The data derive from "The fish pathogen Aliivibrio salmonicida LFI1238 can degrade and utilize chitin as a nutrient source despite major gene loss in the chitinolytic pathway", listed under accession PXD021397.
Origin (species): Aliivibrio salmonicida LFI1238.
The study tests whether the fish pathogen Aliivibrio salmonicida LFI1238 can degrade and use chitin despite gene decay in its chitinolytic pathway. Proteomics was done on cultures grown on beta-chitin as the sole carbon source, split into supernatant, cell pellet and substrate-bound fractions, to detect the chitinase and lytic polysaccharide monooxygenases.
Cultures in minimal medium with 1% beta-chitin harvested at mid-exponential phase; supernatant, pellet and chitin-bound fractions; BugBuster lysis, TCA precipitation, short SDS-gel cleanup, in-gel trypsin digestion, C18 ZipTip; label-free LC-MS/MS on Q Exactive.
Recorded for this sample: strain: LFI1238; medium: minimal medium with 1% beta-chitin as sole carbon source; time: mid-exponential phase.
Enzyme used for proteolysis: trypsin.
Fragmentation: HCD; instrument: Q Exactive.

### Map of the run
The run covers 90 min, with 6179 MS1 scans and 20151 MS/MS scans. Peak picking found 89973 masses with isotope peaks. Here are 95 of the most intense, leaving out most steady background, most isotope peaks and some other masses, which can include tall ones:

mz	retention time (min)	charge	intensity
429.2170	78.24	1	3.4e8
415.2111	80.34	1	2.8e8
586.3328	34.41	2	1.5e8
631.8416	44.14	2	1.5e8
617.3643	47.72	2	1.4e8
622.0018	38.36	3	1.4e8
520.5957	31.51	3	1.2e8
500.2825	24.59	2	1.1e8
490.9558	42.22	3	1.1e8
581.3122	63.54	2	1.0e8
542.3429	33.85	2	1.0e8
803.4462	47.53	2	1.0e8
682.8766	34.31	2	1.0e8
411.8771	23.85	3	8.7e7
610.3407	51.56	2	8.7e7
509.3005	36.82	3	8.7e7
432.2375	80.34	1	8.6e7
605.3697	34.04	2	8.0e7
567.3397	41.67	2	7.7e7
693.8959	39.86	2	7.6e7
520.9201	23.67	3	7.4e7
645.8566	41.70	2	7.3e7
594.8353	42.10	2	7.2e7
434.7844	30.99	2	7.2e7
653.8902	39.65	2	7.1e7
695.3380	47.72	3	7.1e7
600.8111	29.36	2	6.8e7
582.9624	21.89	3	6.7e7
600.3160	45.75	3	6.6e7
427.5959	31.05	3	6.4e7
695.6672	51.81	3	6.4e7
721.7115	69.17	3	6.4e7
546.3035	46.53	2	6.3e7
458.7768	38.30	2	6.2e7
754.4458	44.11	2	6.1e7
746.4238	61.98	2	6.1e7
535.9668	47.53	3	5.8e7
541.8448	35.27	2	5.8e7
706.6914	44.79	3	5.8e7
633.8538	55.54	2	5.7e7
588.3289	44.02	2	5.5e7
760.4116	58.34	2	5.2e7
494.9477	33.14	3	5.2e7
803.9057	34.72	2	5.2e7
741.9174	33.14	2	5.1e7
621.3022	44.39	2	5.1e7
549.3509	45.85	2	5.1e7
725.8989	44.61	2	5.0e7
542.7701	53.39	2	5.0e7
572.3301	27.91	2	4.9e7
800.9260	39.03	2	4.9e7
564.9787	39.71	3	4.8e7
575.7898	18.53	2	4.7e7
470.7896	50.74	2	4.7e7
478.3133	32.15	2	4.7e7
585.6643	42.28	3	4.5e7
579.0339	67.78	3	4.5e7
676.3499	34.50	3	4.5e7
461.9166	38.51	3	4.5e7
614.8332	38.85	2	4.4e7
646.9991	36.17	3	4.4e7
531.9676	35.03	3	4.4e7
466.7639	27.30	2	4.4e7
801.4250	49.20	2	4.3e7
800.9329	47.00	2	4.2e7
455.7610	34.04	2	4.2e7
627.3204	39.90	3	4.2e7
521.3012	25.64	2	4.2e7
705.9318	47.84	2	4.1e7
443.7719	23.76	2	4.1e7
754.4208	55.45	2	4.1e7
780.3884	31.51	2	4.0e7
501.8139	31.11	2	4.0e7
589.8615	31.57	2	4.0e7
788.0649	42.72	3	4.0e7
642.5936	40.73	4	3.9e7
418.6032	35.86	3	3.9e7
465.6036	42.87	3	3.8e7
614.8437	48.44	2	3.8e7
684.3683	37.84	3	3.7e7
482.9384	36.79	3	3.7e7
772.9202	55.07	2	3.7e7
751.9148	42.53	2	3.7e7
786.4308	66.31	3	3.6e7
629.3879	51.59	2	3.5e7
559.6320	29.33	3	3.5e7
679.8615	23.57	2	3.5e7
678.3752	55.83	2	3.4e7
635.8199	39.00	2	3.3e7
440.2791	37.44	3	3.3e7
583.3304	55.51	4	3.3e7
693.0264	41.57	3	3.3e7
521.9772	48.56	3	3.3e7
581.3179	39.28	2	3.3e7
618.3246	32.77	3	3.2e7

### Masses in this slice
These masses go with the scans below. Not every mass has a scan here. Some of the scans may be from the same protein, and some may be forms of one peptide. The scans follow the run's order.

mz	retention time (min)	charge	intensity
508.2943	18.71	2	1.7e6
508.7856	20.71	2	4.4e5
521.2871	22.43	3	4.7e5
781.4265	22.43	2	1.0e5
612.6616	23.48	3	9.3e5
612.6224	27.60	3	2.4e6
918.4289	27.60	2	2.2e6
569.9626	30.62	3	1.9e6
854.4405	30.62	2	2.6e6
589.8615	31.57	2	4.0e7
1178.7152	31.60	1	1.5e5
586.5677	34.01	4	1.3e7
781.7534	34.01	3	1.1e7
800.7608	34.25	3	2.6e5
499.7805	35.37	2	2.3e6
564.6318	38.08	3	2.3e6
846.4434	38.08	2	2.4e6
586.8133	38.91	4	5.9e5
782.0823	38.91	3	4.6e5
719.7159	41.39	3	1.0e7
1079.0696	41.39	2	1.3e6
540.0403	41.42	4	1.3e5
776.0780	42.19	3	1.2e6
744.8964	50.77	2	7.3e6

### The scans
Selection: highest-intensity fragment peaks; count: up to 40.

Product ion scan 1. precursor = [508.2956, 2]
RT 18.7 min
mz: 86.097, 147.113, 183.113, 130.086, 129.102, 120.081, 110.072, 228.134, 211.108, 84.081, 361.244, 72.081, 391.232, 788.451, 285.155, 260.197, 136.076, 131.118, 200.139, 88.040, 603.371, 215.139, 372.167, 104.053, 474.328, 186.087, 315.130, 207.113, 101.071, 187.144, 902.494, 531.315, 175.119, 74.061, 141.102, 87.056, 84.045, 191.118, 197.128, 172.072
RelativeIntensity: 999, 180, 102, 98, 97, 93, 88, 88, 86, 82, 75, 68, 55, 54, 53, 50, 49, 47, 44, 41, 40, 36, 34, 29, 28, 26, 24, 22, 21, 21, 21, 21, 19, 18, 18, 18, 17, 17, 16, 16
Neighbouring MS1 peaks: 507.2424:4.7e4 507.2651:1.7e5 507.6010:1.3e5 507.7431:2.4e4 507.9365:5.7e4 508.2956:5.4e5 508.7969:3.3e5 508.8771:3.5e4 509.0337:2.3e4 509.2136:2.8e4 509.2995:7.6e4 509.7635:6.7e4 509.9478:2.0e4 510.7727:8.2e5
Fragment matches: 147.113 = y(1) +K, 260.197 = y(2) +I, 361.244 = y(3) +T, 474.328 = y(4) +I, 603.371 = y(5) +E, 788.451 = y(7) +GQ, 902.494 = y(8) +N, 228.134 = b(2) +LN, 285.155 = b(3) +G, 129.102 = y(1)-H2O, 130.086 = y(1)-NH3, 211.108 = b(2)-NH3, 200.139 = a(2), 172.072 = int(NG), 186.087 = int(GQ), 187.144 = int(IT-CO), 197.128 = int(IT-H2O), 215.139 = int(IT), 315.130 = int(GQE), 74.061 = imm T, 84.045 = imm E-H2O, 84.081 = imm K-NH3, 86.097 = imm L/I, 87.056 = imm N, 101.071 = imm Q
Suggested sequence: LNGQEITIK (99%)
Source protein: Large ribosomal subunit protein uL6 (rplF, B6EPU0)

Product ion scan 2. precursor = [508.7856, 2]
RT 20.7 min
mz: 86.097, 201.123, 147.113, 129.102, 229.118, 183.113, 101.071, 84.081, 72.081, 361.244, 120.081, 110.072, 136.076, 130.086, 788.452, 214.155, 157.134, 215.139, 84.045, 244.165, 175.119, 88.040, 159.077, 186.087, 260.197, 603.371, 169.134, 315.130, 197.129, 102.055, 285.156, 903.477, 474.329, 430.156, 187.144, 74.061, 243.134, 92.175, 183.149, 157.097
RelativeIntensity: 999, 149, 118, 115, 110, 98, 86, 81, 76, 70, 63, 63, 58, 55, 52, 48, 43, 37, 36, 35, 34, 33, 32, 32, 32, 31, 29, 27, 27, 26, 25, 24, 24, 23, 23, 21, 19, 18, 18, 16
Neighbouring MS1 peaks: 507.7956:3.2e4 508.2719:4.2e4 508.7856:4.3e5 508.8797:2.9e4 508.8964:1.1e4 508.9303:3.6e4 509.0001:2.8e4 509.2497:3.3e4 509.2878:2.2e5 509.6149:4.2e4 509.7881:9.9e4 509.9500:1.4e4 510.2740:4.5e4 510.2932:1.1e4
Compared with scan 1, this peptide measures about 0.98 Da heavier. Recurring here: that scan's y(1), y(2), y(3), y(4), y(5) and y(7). Shifted by that mass: that scan's b(2) to 229.118, y(8) to 903.477.
Fragment matches: 147.113 = y(1) +K, 260.197 = y(2) +I, 361.244 = y(3) +T, 474.329 = y(4) +I, 603.371 = y(5) +E, 788.452 = y(7) +GQ, 903.477 = y(8) +N[Deamidated], 229.118 = b(2) +LN[Deamidated], 129.102 = y(1)-H2O, 130.086 = y(1)-NH3, 201.123 = a(2), 186.087 = int(GQ), 187.144 = int(IT-CO), 197.129 = int(IT-H2O), 215.139 = int(IT), 243.134 = int(EI), 315.130 = int(GQE), 430.156 = int(N[Deamidated]GQE), 74.061 = imm T, 84.045 = imm E-H2O, 84.081 = imm K-NH3, 86.097 = imm L/I, 101.071 = imm Q, 102.055 = imm E
Suggested sequence: LN[Deamidated]GQEITIK (99%)
Source protein: Large ribosomal subunit protein uL6 (rplF, B6EPU0)

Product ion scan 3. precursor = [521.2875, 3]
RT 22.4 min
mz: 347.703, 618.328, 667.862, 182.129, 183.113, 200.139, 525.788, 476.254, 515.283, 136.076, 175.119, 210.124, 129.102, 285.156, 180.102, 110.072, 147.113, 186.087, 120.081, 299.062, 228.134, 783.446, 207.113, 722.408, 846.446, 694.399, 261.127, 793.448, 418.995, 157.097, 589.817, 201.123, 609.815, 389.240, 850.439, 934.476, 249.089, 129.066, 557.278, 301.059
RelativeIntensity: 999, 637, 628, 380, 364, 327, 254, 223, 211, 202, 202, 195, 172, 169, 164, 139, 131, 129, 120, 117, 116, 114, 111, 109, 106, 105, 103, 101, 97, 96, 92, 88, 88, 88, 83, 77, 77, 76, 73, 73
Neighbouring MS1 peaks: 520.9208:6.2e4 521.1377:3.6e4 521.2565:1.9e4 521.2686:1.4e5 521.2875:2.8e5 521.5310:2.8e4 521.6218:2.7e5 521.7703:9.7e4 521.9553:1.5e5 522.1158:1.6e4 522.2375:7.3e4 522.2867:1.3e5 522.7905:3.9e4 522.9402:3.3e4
Fragment matches: 175.119 = y(1) +R, 694.399 = y(5), 347.703 = y(5) 2+, 476.254 = y(8) 2+ +AAD, 525.788 = y(9) 2+ +V, 589.817 = y(10) 2+ +Q, 618.328 = y(11) 2+ +G, 667.862 = y(12) 2+ +V, 228.134 = b(2) +QV, 934.476 = y(8)-NH3, 609.815 = y(11)-NH3 2+, 210.124 = b(2)-H2O, 850.439 = b(9)-H2O, 200.139 = a(2), 515.283 = parent-H2O 3+, 129.102 = int(VG-CO), 157.097 = int(VG), 186.087 = int(GQ), 285.156 = int(VGQ), 136.076 = imm Y
Suggested sequence: QVVGQVAADIRSYR (99%)
Source protein: Large ribosomal subunit protein uL6 (rplF, B6EPU0)

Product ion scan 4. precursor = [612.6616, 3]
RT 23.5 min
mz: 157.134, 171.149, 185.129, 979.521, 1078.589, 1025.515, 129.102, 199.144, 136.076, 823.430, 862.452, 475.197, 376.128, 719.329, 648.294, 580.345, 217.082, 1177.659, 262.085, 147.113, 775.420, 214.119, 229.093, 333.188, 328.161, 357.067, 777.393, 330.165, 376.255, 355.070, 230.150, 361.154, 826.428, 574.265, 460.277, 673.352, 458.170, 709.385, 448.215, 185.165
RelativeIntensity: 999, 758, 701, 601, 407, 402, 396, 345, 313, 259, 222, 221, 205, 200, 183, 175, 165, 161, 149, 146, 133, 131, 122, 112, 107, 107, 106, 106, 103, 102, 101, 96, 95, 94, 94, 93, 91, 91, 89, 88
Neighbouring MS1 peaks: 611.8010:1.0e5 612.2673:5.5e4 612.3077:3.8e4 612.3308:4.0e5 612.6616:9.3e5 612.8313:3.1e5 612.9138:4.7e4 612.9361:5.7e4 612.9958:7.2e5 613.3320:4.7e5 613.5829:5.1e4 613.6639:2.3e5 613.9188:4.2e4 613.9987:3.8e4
Fragment matches: 147.113 = y(1) +K, 376.255 = y(3) +TK, 580.345 = y(5) +GF, 709.385 = y(6) +E, 823.430 = y(7) +N, 979.521 = y(9) +GV, 1078.589 = y(10) +V, 1177.659 = y(11) +V, 826.428 = y(15) 2+, 185.129 = b(2) +AL, 129.102 = y(1)-H2O, 157.134 = a(2), 214.119 = int(VN), 229.093 = int(NN), 230.150 = int(TK), 262.085 = int(NM[Oxidation]), 328.161 = int(VNN), 361.154 = int(NM[Oxidation]V), 376.128 = int(NNM[Oxidation]), 475.197 = int(VNNM[Oxidation])
Suggested sequence: ALVNNM[Oxidation]VVGVNEGFTKK (99%)
Source protein: Large ribosomal subunit protein uL6 (rplF, B6EPU0)
Likely also present: VVYSTVDAIEK/2 at m/z 612.33, with 199.144 = b(2), 460.277 = y(4), 775.420 = y(7), 862.452 = y(8), 1025.515 = y(9)

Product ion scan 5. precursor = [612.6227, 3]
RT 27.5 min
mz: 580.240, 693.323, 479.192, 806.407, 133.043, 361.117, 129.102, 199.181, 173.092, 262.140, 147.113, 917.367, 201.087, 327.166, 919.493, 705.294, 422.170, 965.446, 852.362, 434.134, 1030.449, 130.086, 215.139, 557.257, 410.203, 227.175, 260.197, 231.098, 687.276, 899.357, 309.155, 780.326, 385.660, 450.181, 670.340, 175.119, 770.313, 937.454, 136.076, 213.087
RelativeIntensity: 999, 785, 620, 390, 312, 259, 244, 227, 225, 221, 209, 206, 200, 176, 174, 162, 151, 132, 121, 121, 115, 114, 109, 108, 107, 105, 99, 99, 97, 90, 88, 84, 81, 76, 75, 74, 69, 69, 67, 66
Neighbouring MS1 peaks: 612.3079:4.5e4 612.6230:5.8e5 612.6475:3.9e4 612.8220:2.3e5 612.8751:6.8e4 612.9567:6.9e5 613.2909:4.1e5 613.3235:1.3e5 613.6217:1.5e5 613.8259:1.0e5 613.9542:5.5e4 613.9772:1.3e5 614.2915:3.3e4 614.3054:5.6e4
Fragment matches: 147.113 = y(1) +K, 262.140 = y(2) +D, 422.170 = y(3) +C[Carbamidomethyl], 479.192 = y(4) +G, 580.240 = y(5) +T, 693.323 = y(6) +I, 806.407 = y(7) +I, 919.493 = y(8) +I, 201.087 = b(2) +AE, 361.117 = b(3) +C[Carbamidomethyl], 687.276 = b(6) +PTQ, 917.367 = b(8) +TE, 1030.449 = b(9) +I, 129.102 = y(1)-H2O, 130.086 = y(1)-NH3, 770.313 = b(7)-H2O, 899.357 = b(8)-H2O, 173.092 = a(2), 199.181 = int(II-CO), 213.087 = int(TE-H2O), 215.139 = int(IT), 227.175 = int(II), 231.098 = int(TE), 309.155 = int(PTQ-H2O), 327.166 = int(PTQ), 434.134 = int(TGC[Carbamidomethyl]D), 557.257 = int(PTQTE), 670.340 = int(PTQTEI), 133.043 = imm C(cam)
Suggested sequence: AEC[Carbamidomethyl]PTQTEIIITGC[Carbamidomethyl]DK (99%)
Source protein: Large ribosomal subunit protein uL6 (rplF, B6EPU0)

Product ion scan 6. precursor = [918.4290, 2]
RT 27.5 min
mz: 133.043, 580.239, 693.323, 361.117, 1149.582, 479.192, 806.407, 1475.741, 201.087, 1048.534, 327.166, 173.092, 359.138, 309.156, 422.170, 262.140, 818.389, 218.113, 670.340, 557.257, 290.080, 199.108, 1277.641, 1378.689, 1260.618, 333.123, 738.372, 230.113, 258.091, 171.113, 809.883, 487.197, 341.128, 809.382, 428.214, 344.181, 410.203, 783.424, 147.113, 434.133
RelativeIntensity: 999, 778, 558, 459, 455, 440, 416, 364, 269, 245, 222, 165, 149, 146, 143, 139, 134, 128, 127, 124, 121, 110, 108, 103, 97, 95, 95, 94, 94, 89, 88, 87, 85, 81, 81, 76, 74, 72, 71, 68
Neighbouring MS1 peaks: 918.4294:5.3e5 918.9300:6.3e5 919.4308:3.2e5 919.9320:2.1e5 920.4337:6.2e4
Same neutral mass as scan 5, at another charge and at about the same time. Recurring here: scan 5's b(3), y(1), y(2), y(3), y(4), y(5), y(6) and y(7).
Fragment matches: 147.113 = y(1) +K, 262.140 = y(2) +D, 422.170 = y(3) +C[Carbamidomethyl], 479.192 = y(4) +G, 580.239 = y(5) +T, 693.323 = y(6) +I, 806.407 = y(7) +I, 1048.534 = y(9) +EI, 1149.582 = y(10) +T, 1277.641 = y(11) +Q, 1378.689 = y(12) +T, 1475.741 = y(13) +P, 738.372 = y(13) 2+, 818.389 = y(14) 2+ +C[Carbamidomethyl], 201.087 = b(2) +AE, 361.117 = b(3) +C[Carbamidomethyl], 1260.618 = y(11)-NH3, 809.382 = y(14)-H2O 2+, 809.883 = y(14)-NH3 2+, 173.092 = a(2), 333.123 = a(3), 171.113 = int(PT-CO), 199.108 = int(PT), 230.113 = int(TQ), 258.091 = int(C[Carbamidomethyl]P), 290.080 = int(EC[Carbamidomethyl]), 309.156 = int(PTQ-H2O), 327.166 = int(PTQ), 341.128 = int(C[Carbamidomethyl]PT-H2O), 344.181 = int(TEI), 359.138 = int(C[Carbamidomethyl]PT), 428.214 = int(PTQT), 434.133 = int(TGC[Carbamidomethyl]D), 487.197 = int(C[Carbamidomethyl]PTQ), 557.257 = int(PTQTE), 670.340 = int(PTQTEI), 133.043 = imm C(cam)
Suggested sequence: AEC[Carbamidomethyl]PTQTEIIITGC[Carbamidomethyl]DK (99%)
Source protein: Large ribosomal subunit protein uL6 (rplF, B6EPU0)

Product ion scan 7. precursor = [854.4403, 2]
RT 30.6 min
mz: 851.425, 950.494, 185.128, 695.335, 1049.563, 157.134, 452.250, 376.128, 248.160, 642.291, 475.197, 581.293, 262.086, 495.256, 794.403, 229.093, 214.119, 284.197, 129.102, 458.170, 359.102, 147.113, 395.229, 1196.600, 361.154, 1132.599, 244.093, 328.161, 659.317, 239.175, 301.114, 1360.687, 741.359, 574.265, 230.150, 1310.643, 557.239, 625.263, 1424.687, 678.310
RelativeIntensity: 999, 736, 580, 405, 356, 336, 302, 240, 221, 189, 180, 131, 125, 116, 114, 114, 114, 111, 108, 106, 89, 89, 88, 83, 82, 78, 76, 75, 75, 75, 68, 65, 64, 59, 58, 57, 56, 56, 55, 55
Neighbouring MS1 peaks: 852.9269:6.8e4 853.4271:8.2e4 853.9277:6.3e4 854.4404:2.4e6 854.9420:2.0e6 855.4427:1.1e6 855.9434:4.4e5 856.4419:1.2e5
Relative to scan 4, the neutral mass is about 128.10 Da lighter. The peaks in common include that scan's b(2) and y(1). Shifted by that mass: scan 4's y(3) to 248.160 (y(2) here), y(5) to 452.250 (y(4) here), y(6) to 581.293 (y(5) here), y(7) to 695.335 (y(6) here), y(9) to 851.425 (y(8) here).
Fragment matches: 147.113 = y(1) +K, 248.160 = y(2) +T, 395.229 = y(3) +F, 452.250 = y(4) +G, 581.293 = y(5) +E, 695.335 = y(6) +N, 794.403 = y(7) +V, 851.425 = y(8) +G, 950.494 = y(9) +V, 1049.563 = y(10) +V, 1196.600 = y(11) +M[Oxidation], 1310.643 = y(12) +N, 1424.687 = y(13) +N, 185.128 = b(2) +AL, 284.197 = b(3) +V, 659.317 = b(6) +NNM[Oxidation], 129.102 = y(1)-H2O, 230.150 = y(2)-H2O, 678.310 = y(6)-NH3, 1132.599 = y(11)-CH4SO, 1360.687 = y(13)-CH4SO, 495.256 = b(5)-NH3, 642.291 = b(6)-NH3, 741.359 = b(7)-NH3, 157.134 = a(2), 214.119 = int(VN), 229.093 = int(NN), 244.093 = int(NE), 262.086 = int(NM[Oxidation]), 301.114 = int(NEG), 328.161 = int(VNN), 361.154 = int(NM[Oxidation]V), 376.128 = int(NNM[Oxidation]), 475.197 = int(VNNM[Oxidation])
Suggested sequence: ALVNNM[Oxidation]VVGVNEGFTK (99%)
Source protein: Large ribosomal subunit protein uL6 (rplF, B6EPU0)

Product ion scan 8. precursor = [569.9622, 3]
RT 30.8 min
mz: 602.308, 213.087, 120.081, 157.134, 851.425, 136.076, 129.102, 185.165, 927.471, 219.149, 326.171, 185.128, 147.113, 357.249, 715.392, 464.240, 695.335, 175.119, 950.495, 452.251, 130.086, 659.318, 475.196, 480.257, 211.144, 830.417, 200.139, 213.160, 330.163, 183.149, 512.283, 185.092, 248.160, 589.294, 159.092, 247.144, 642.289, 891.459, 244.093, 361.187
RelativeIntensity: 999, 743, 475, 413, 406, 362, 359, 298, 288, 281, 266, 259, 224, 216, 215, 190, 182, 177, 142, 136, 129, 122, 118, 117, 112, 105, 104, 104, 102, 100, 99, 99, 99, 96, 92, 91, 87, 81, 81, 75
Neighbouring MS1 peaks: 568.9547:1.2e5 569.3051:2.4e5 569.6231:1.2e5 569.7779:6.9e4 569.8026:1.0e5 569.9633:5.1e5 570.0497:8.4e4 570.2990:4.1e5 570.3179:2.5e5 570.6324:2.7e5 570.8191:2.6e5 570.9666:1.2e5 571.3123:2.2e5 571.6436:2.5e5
The same neutral mass as scan 7, at another charge and at about the same time. The peaks in common include that scan's b(2), b(6), y(1), y(2), y(4), y(6), y(8) and y(9).
Fragment matches: 147.113 = y(1) +K, 248.160 = y(2) +T, 452.251 = y(4) +GF, 695.335 = y(6) +NE, 851.425 = y(8) +GV, 950.495 = y(9) +V, 185.128 = b(2) +AL, 512.283 = b(5) +VNN, 659.318 = b(6) +M[Oxidation], 129.102 = y(1)-H2O, 130.086 = y(1)-NH3, 642.289 = b(6)-NH3, 157.134 = a(2), 475.196 = int(VNNM[Oxidation]), 120.081 = imm F
Suggested sequence: ALVNNM[Oxidation]VVGVNEGFTK (99%)
Source protein: Large ribosomal subunit protein uL6 (rplF, B6EPU0)

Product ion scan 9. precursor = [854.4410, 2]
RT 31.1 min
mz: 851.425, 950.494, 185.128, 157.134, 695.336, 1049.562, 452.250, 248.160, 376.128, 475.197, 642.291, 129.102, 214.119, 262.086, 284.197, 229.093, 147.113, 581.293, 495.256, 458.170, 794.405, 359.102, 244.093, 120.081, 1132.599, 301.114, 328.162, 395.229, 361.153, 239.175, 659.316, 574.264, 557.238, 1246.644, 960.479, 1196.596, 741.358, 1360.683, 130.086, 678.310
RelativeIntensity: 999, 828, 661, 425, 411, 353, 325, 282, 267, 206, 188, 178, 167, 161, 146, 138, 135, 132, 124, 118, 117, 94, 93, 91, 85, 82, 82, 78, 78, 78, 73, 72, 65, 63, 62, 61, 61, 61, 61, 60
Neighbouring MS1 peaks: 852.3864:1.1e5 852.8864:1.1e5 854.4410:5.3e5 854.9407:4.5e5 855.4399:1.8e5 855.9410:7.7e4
Same precursor as scan 7 and at about the same time. Shared peaks include scan 7's y(4), y(5), y(6), y(7), y(8), y(9), y(10) and y(11).
Fragment matches: 147.113 = y(1) +K, 248.160 = y(2) +T, 395.229 = y(3) +F, 452.250 = y(4) +G, 581.293 = y(5) +E, 695.336 = y(6) +N, 794.405 = y(7) +V, 851.425 = y(8) +G, 950.494 = y(9) +V, 1049.562 = y(10) +V, 1196.596 = y(11) +M[Oxidation], 185.128 = b(2) +AL, 284.197 = b(3) +V, 659.316 = b(6) +NNM[Oxidation], 129.102 = y(1)-H2O, 130.086 = y(1)-NH3, 678.310 = y(6)-NH3, 1132.599 = y(11)-CH4SO, 1246.644 = y(12)-CH4SO, 1360.683 = y(13)-CH4SO, 495.256 = b(5)-NH3, 642.291 = b(6)-NH3, 741.358 = b(7)-NH3, 157.134 = a(2), 214.119 = int(VN), 229.093 = int(NN), 244.093 = int(NE), 262.086 = int(NM[Oxidation]), 301.114 = int(NEG), 328.162 = int(VNN), 361.153 = int(NM[Oxidation]V), 376.128 = int(NNM[Oxidation]), 475.197 = int(VNNM[Oxidation]), 120.081 = imm F
Suggested sequence: ALVNNM[Oxidation]VVGVNEGFTK (99%)
Source protein: Large ribosomal subunit protein uL6 (rplF, B6EPU0)

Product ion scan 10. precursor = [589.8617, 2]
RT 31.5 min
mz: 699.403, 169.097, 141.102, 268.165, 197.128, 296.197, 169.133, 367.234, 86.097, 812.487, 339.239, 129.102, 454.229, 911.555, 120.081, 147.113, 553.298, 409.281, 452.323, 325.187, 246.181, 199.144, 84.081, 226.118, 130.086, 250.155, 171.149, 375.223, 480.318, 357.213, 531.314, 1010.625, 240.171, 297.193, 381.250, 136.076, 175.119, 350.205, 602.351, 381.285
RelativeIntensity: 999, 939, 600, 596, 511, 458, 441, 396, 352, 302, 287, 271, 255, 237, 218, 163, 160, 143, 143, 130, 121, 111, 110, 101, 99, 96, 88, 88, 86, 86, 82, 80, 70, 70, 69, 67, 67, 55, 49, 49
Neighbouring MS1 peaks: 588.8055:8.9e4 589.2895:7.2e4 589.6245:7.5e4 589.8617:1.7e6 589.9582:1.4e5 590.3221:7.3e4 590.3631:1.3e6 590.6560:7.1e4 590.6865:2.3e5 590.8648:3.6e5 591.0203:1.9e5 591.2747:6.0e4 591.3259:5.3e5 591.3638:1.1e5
Fragment matches: 147.113 = y(1) +K, 246.181 = y(2) +V, 375.223 = y(3) +E, 531.314 = y(5) +GV, 602.351 = y(6) +A, 699.403 = y(7) +P, 350.205 = y(7) 2+, 812.487 = y(8) +L, 911.555 = y(9) +V, 1010.625 = y(10) +V, 169.097 = b(2) +AP, 268.165 = b(3) +V, 367.234 = b(4) +V, 480.318 = b(5) +L, 129.102 = y(1)-H2O, 130.086 = y(1)-NH3, 357.213 = y(3)-H2O, 250.155 = b(3)-H2O, 141.102 = a(2), 240.171 = a(3), 339.239 = a(4), 452.323 = a(5), 169.133 = int(PV-CO), 171.149 = int(VV-CO), 197.128 = int(PV), 199.144 = int(VV), 226.118 = int(PAG), 296.197 = int(PVV), 325.187 = int(PAGV), 381.250 = int(VLPA), 409.281 = int(PVVL), 454.229 = int(PAGVE), 553.298 = int(PAGVEV), 84.081 = imm K-NH3, 86.097 = imm L/I
Suggested sequence: APVVLPAGVEVK (99%)
Source protein: Large ribosomal subunit protein uL6 (rplF, B6EPU0)

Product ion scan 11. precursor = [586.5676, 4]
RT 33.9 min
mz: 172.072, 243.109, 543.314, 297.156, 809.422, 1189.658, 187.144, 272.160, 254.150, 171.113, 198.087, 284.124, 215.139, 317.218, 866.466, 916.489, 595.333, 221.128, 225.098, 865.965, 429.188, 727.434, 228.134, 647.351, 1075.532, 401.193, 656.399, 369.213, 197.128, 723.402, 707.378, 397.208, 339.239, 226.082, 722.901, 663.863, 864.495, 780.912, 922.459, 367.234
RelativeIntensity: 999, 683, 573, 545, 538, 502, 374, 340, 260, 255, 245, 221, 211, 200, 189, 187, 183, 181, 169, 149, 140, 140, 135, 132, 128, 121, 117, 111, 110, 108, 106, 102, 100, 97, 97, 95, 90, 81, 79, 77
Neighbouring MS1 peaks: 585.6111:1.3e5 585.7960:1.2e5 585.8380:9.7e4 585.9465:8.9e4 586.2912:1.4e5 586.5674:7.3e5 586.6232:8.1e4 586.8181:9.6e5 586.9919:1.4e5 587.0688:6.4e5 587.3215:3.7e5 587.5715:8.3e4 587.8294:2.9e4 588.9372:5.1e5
Fragment matches: 317.218 = y(3) +GIK, 543.314 = y(5) +PE, 272.160 = y(5) 2+, 656.399 = y(6) +L, 727.434 = y(7) +A, 864.495 = y(8) +H, 1189.658 = y(11) +PVE, 595.333 = y(11) 2+, 663.863 = y(12) 2+ +H, 707.378 = y(13) 2+ +S, 780.912 = y(14) 2+ +F, 809.422 = y(15) 2+ +G, 865.965 = y(16) 2+ +L, 916.489 = y(17) 2+ +T, 172.072 = b(2) +GN, 243.109 = b(3) +A, 225.098 = b(3)-H2O, 226.082 = b(3)-NH3, 171.113 = int(AV), 187.144 = int(LT-CO), 197.128 = int(PV), 215.139 = int(LT), 228.134 = int(AVG), 284.124 = int(PEG), 397.208 = int(LPEG), 429.188 = int(GFSH), 647.351 = int(PVEHAL), 866.466 = y(16) 2+ isotope
Suggested sequence: GNAVGLTLGFSHPVEHALPEGIK (99%)
Source protein: Large ribosomal subunit protein uL6 (rplF, B6EPU0)

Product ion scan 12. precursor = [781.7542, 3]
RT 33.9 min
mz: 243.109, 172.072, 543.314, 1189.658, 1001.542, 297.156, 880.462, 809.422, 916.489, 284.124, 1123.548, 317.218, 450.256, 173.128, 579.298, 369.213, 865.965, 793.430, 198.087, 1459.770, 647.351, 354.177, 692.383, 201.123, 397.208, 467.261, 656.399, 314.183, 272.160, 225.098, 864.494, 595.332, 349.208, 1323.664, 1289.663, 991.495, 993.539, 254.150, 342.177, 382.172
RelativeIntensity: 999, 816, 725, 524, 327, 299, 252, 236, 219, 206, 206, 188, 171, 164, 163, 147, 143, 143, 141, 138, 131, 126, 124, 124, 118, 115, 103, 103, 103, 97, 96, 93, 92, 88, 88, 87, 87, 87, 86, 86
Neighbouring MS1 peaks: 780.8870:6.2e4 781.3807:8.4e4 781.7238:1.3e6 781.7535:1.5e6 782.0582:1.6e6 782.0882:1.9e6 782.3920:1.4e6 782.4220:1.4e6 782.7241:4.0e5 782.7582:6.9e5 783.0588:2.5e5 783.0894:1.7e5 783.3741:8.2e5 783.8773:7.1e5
The same neutral mass as scan 11, in a different charge state and at about the same time. Shared peaks include that scan's y(5) 2+, y(6), y(8), y(11), y(11) 2+, y(15) 2+, y(16) 2+ and y(17) 2+.
Fragment matches: 317.218 = y(3) +GIK, 543.314 = y(5) +PE, 272.160 = y(5) 2+, 656.399 = y(6) +L, 864.494 = y(8) +HA, 993.539 = y(9) +E, 1189.658 = y(11) +PV, 595.332 = y(11) 2+, 809.422 = y(15) 2+, 865.965 = y(16) 2+ +L, 916.489 = y(17) 2+ +T, 1001.542 = y(19) 2+ +GL, 172.072 = b(2) +GN, 243.109 = b(3) +A, 342.177 = b(4) +V, 225.098 = b(3)-H2O, 382.172 = b(5)-NH3, 314.183 = a(4), 284.124 = int(PEG), 397.208 = int(LPEG), 647.351 = int(PVEHAL)
Suggested sequence: GNAVGLTLGFSHPVEHALPEGIK (99%)
Source protein: Large ribosomal subunit protein uL6 (rplF, B6EPU0)
Likely also present: VSISTTM[Oxidation]GAGVSLDQSTLETTTK/3 at m/z 781.72, with 349.208 = y(3), 450.256 = y(4), 579.298 = y(5), 692.383 = y(6), 793.430 = y(7), 880.462 = y(8), 1123.548 = y(10), 1323.664 = y(12)

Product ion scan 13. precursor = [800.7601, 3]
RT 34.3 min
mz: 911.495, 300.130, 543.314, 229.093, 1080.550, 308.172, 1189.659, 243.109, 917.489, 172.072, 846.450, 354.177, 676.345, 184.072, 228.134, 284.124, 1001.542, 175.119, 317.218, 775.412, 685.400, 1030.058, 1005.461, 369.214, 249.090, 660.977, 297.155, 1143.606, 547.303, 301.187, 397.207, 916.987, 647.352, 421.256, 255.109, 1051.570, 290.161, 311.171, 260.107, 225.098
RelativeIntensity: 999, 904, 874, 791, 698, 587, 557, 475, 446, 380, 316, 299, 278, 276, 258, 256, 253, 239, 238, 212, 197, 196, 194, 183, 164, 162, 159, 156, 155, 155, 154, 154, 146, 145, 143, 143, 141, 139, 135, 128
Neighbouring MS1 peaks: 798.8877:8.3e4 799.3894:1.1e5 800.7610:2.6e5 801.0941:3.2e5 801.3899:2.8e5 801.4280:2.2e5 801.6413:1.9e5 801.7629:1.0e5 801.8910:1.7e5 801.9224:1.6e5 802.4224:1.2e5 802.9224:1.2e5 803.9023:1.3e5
Fragment matches: 317.218 = y(3) +GIK, 543.314 = y(5) +PE, 1189.659 = y(11), 1001.542 = y(18) 2+, 1030.058 = y(19) 2+ +G, 172.072 = b(2) +GN, 243.109 = b(3) +A, 225.098 = b(3)-H2O, 228.134 = int(AVG), 284.124 = int(PEG), 397.207 = int(LPEG), 647.352 = int(PVEHAL)
Suggested sequence: GNAVGLTLGFSH[Carbamidomethyl]PVEHALPEGIK (30%); or [Carbamidomethyl]-GNAVGLTLGFSHPVEHALPEGIK (5%); or something unlisted (65%)
Localization is not certain.
Source protein: Large ribosomal subunit protein uL6 (rplF, B6EPU0), if the peptide is right

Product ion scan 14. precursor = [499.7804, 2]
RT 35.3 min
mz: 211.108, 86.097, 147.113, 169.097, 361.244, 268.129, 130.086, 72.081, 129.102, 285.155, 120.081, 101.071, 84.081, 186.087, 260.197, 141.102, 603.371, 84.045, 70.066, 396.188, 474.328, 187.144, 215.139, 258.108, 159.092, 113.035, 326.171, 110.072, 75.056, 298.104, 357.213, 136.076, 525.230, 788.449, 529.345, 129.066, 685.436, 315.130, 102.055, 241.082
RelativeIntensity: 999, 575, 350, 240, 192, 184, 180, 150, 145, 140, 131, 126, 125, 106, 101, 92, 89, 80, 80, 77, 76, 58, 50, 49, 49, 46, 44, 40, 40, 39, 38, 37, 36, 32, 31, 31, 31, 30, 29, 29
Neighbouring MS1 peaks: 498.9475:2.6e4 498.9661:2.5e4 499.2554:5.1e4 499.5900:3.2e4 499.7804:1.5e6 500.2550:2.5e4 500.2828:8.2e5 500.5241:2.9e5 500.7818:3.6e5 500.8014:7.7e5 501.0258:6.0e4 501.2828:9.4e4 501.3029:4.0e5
Against scan 1, this peptide measures about 17.03 Da lighter. Shared peaks include scan 1's y(1), y(2), y(3), y(4), y(5) and y(7). Shifted by that mass: that scan's b(2) to 211.108, b(3) to 268.129.
Fragment matches: 147.113 = y(1) +K, 260.197 = y(2) +I, 361.244 = y(3) +T, 474.328 = y(4) +I, 603.371 = y(5) +E, 788.449 = y(7) +GQ, 211.108 = b(2) +LN[Ammonia-loss], 268.129 = b(3) +G, 396.188 = b(4) +Q, 525.230 = b(5) +E, 129.102 = y(1)-H2O, 130.086 = y(1)-NH3, 357.213 = y(6)-H2O 2+, 186.087 = int(GQ), 187.144 = int(IT-CO), 215.139 = int(IT), 258.108 = int(QE), 315.130 = int(GQE), 84.045 = imm E-H2O, 84.081 = imm K-NH3, 86.097 = imm L/I, 101.071 = imm Q, 102.055 = imm E
Suggested sequence: LN[Ammonia-loss]GQEITIK (75%); or something unlisted (25%)
Source protein: Large ribosomal subunit protein uL6 (rplF, B6EPU0), if the peptide is right

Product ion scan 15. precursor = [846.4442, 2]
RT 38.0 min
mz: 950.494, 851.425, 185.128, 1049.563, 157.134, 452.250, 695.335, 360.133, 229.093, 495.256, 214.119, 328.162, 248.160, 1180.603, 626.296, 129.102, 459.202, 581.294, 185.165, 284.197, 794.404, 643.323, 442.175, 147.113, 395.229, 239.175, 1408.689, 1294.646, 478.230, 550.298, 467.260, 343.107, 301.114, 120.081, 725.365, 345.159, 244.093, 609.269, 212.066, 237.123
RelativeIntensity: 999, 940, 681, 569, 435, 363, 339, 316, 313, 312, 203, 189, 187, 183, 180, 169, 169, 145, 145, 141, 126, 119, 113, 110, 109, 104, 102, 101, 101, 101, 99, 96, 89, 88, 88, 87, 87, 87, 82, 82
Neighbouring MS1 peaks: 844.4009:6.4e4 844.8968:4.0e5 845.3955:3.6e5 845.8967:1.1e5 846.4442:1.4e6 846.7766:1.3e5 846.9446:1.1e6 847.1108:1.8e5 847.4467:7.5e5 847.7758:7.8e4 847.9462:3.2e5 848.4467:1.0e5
Relative to scan 8, this peptide measures about 15.99 Da lighter. The peaks in common include scan 8's b(2), y(1), y(2), y(4), y(6), y(8) and y(9). Moved by the same mass: scan 8's b(6) to 643.323.
Fragment matches: 147.113 = y(1) +K, 248.160 = y(2) +T, 395.229 = y(3) +F, 452.250 = y(4) +G, 581.294 = y(5) +E, 695.335 = y(6) +N, 794.404 = y(7) +V, 851.425 = y(8) +G, 950.494 = y(9) +V, 1049.563 = y(10) +V, 1180.603 = y(11) +M, 1294.646 = y(12) +N, 1408.689 = y(13) +N, 185.128 = b(2) +AL, 284.197 = b(3) +V, 643.323 = b(6) +NNM, 129.102 = y(1)-H2O, 495.256 = b(5)-NH3, 626.296 = b(6)-NH3, 725.365 = b(7)-NH3, 157.134 = a(2), 214.119 = int(VN), 229.093 = int(NN), 244.093 = int(NE), 301.114 = int(NEG), 328.162 = int(VNN), 345.159 = int(NMV), 360.133 = int(NNM), 459.202 = int(VNNM), 120.081 = imm F
Suggested sequence: ALVNNMVVGVNEGFTK (99%)
Source protein: Large ribosomal subunit protein uL6 (rplF, B6EPU0)

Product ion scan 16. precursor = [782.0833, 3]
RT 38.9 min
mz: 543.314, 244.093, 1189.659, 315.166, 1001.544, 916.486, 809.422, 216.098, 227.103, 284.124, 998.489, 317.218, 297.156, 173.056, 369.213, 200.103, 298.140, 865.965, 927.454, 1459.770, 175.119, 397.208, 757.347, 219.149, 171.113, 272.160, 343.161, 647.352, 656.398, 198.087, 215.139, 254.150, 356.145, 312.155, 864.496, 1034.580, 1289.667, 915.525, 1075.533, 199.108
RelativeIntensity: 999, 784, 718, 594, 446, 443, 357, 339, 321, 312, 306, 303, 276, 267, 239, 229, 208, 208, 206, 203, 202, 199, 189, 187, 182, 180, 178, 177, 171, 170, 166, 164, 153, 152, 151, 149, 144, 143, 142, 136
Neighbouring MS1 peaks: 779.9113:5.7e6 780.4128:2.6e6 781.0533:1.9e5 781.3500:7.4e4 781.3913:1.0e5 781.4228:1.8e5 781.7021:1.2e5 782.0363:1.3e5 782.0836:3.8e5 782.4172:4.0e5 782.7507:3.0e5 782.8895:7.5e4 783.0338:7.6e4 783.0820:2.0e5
Relative to scan 11, the neutral mass is about 0.99 Da heavier. Shared peaks include scan 11's y(5), y(5) 2+, y(6), y(8), y(11), y(15) 2+, y(16) 2+ and y(17) 2+. Shifted by that mass: that scan's b(2) to 173.056, b(3) to 244.093.
Fragment matches: 317.218 = y(3) +GIK, 543.314 = y(5) +PE, 272.160 = y(5) 2+, 656.398 = y(6) +L, 864.496 = y(8) +HA, 1189.659 = y(11) +PVE, 809.422 = y(15) 2+, 865.965 = y(16) 2+ +L, 916.486 = y(17) 2+ +T, 1001.544 = y(19) 2+ +GL, 173.056 = b(2) +GN[Deamidated], 244.093 = b(3) +A, 343.161 = b(4) +V, 216.098 = a(3), 315.166 = a(4), 171.113 = int(AV), 199.108 = int(PE-CO), 215.139 = int(LT), 227.103 = int(PE), 284.124 = int(PEG), 397.208 = int(LPEG), 647.352 = int(PVEHAL)
Suggested sequence: GN[Deamidated]AVGLTLGFSHPVEHALPEGIK (98%)
Source protein: Large ribosomal subunit protein uL6 (rplF, B6EPU0)

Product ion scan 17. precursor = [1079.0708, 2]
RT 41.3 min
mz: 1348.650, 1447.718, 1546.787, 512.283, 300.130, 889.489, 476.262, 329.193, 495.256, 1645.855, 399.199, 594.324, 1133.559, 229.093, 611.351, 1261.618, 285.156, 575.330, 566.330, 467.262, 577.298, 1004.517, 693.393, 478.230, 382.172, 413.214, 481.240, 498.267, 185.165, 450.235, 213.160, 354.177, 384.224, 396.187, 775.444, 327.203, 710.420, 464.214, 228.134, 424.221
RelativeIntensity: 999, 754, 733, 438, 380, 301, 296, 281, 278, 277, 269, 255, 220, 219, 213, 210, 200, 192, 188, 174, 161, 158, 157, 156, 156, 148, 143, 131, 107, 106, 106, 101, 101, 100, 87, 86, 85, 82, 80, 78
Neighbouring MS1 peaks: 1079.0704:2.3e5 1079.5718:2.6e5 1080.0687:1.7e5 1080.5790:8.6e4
Fragment matches: 329.193 = y(3) +GPR, 476.262 = y(4) +F, 575.330 = y(5) +V, 775.444 = y(7) +SI, 889.489 = y(8) +N, 1004.517 = y(9) +D, 1133.559 = y(10) +E, 1261.618 = y(11) +Q, 1348.650 = y(12) +S, 1447.718 = y(13) +V, 1546.787 = y(14) +V, 1645.855 = y(15) +V, 213.160 = b(2) +VL, 327.203 = b(3) +N, 512.283 = b(5) +NA, 611.351 = b(6) +V, 710.420 = b(7) +V, 424.221 = b(4)-NH3, 495.256 = b(5)-NH3, 594.324 = b(6)-NH3, 693.393 = b(7)-NH3, 185.165 = a(2), 228.134 = int(LN), 229.093 = int(NN), 285.156 = int(NAV), 300.130 = int(NNA), 384.224 = int(NAVV), 399.199 = int(NNAV), 413.214 = int(LNNA)
Suggested sequence: VLNNAVVVSQEDNSIVFGPR (99%)
Source protein: Large ribosomal subunit protein uL6 (rplF, B6EPU0)

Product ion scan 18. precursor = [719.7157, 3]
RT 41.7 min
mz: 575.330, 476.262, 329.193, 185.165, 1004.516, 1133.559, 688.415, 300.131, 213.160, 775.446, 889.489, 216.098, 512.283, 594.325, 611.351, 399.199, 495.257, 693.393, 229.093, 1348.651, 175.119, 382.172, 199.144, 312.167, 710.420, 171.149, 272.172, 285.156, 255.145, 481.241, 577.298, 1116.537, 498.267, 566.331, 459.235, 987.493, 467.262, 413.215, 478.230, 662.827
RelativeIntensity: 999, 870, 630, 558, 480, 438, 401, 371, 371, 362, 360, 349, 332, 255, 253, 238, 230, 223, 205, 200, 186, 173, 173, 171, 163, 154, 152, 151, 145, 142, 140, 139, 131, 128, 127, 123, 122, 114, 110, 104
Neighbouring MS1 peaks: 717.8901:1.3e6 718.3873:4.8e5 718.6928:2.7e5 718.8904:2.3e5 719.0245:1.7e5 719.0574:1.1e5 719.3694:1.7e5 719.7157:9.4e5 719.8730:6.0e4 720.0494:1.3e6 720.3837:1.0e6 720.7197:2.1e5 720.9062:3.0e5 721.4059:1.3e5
Same neutral mass as scan 17, in a different charge state and at about the same time. Shared peaks include that scan's y(3), y(4), y(5), y(7), y(8), y(9), y(10) and y(12).
Fragment matches: 175.119 = y(1) +R, 272.172 = y(2) +P, 329.193 = y(3) +G, 476.262 = y(4) +F, 575.330 = y(5) +V, 688.415 = y(6) +I, 775.446 = y(7) +S, 889.489 = y(8) +N, 1004.516 = y(9) +D, 1133.559 = y(10) +E, 1348.651 = y(12) +SQ, 213.160 = b(2) +VL, 512.283 = b(5) +NNA, 611.351 = b(6) +V, 710.420 = b(7) +V, 255.145 = y(2)-NH3, 312.167 = y(3)-NH3, 459.235 = y(4)-NH3, 987.493 = y(9)-NH3, 1116.537 = y(10)-NH3, 495.257 = b(5)-NH3, 594.325 = b(6)-NH3, 693.393 = b(7)-NH3, 185.165 = a(2), 171.149 = int(VV-CO), 199.144 = int(VV), 216.098 = int(SQ), 229.093 = int(NN), 285.156 = int(NAV), 300.131 = int(NNA), 399.199 = int(NNAV), 413.215 = int(LNNA)
Suggested sequence: VLNNAVVVSQEDNSIVFGPR (99%)
Source protein: Large ribosomal subunit protein uL6 (rplF, B6EPU0)

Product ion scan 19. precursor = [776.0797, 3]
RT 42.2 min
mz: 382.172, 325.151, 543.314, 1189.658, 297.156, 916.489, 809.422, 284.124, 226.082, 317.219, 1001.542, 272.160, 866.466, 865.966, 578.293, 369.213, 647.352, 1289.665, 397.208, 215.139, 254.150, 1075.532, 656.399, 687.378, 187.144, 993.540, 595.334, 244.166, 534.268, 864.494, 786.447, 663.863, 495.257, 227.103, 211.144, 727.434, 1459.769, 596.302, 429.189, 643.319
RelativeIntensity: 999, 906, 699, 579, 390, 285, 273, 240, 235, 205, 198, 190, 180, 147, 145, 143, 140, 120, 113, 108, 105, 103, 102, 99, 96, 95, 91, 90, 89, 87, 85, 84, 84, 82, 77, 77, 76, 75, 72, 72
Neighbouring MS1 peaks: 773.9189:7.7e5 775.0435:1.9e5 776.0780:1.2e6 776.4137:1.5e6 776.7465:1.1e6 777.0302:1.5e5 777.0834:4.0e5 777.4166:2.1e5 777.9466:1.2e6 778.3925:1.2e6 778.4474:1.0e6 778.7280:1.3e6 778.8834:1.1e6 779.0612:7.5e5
Relative to scan 12, the neutral mass is about 17.02 Da lighter. The peaks in common include scan 12's y(8), y(9), y(11), y(11) 2+, y(15) 2+, y(16) 2+, y(17) 2+ and y(19) 2+. Moved by the same mass: scan 12's b(3) to 226.082, b(4) to 325.151.
Fragment matches: 317.219 = y(3) +GIK, 543.314 = y(5) +PE, 272.160 = y(5) 2+, 656.399 = y(6) +L, 727.434 = y(7) +A, 864.494 = y(8) +H, 993.540 = y(9) +E, 1189.658 = y(11) +PV, 595.334 = y(11) 2+, 663.863 = y(12) 2+ +H, 809.422 = y(15) 2+ +GFS, 865.966 = y(16) 2+ +L, 916.489 = y(17) 2+ +T, 1001.542 = y(19) 2+ +GL, 226.082 = b(3) +GN[Ammonia-loss]A, 325.151 = b(4) +V, 382.172 = b(5) +G, 495.257 = b(6) +L, 596.302 = b(7) +T, 578.293 = b(7)-H2O, 297.156 = a(4), 187.144 = int(LT-CO), 211.144 = int(LP), 215.139 = int(LT), 227.103 = int(PE), 284.124 = int(PEG), 397.208 = int(LPEG), 429.189 = int(GFSH), 534.268 = int(PVEHA), 647.352 = int(PVEHAL), 866.466 = y(16) 2+ isotope
Suggested sequence: GN[Ammonia-loss]AVGLTLGFSHPVEHALPEGIK (70%); or something unlisted (30%)
Source protein: Large ribosomal subunit protein uL6 (rplF, B6EPU0), if the peptide is right

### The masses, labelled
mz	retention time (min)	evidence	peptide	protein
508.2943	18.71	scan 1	LNGQEITIK	rplF
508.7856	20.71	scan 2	LN[Deamidated]GQEITIK	rplF
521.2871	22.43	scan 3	QVVGQVAADIRSYR	rplF
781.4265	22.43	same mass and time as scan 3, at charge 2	QVVGQVAADIRSYR	rplF
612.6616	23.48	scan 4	ALVNNM[Oxidation]VVGVNEGFTKK	rplF
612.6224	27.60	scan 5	AEC[Carbamidomethyl]PTQTEIIITGC[Carbamidomethyl]DK	rplF
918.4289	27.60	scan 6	AEC[Carbamidomethyl]PTQTEIIITGC[Carbamidomethyl]DK	rplF
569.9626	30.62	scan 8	ALVNNM[Oxidation]VVGVNEGFTK	rplF
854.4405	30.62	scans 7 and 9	ALVNNM[Oxidation]VVGVNEGFTK	rplF
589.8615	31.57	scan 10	APVVLPAGVEVK	rplF
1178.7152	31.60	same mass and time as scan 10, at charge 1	APVVLPAGVEVK	rplF
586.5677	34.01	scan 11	GNAVGLTLGFSHPVEHALPEGIK	rplF
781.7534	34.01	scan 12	GNAVGLTLGFSHPVEHALPEGIK	rplF
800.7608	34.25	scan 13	GNAVGLTLGFSH[Carbamidomethyl]PVEHALPEGIK (only a guess)	rplF, if the peptide is right
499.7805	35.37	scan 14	LN[Ammonia-loss]GQEITIK (uncertain)	rplF, if the peptide is right
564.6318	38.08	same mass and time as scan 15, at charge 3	ALVNNMVVGVNEGFTK	rplF
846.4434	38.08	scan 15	ALVNNMVVGVNEGFTK	rplF
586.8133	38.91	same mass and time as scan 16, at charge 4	GN[Deamidated]AVGLTLGFSHPVEHALPEGIK	rplF
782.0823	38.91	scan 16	GN[Deamidated]AVGLTLGFSHPVEHALPEGIK	rplF
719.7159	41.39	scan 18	VLNNAVVVSQEDNSIVFGPR	rplF
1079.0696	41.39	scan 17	VLNNAVVVSQEDNSIVFGPR	rplF
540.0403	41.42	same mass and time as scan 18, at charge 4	VLNNAVVVSQEDNSIVFGPR	rplF
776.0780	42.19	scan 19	GN[Ammonia-loss]AVGLTLGFSHPVEHALPEGIK (uncertain)	rplF, if the peptide is right
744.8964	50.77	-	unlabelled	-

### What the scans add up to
- Scans 1, 2, 3, 4, 5, 6, 7, 8, 9, 10, 11, 12, 15, 16, 17 and 18: 8 peptides of Large ribosomal subunit protein uL6 (rplF, B6EPU0). These scans cover residues 7-27, 36-55, 70-86 and 100-152 of its 177 residues. Scans 13, 14 and 19 may belong here too.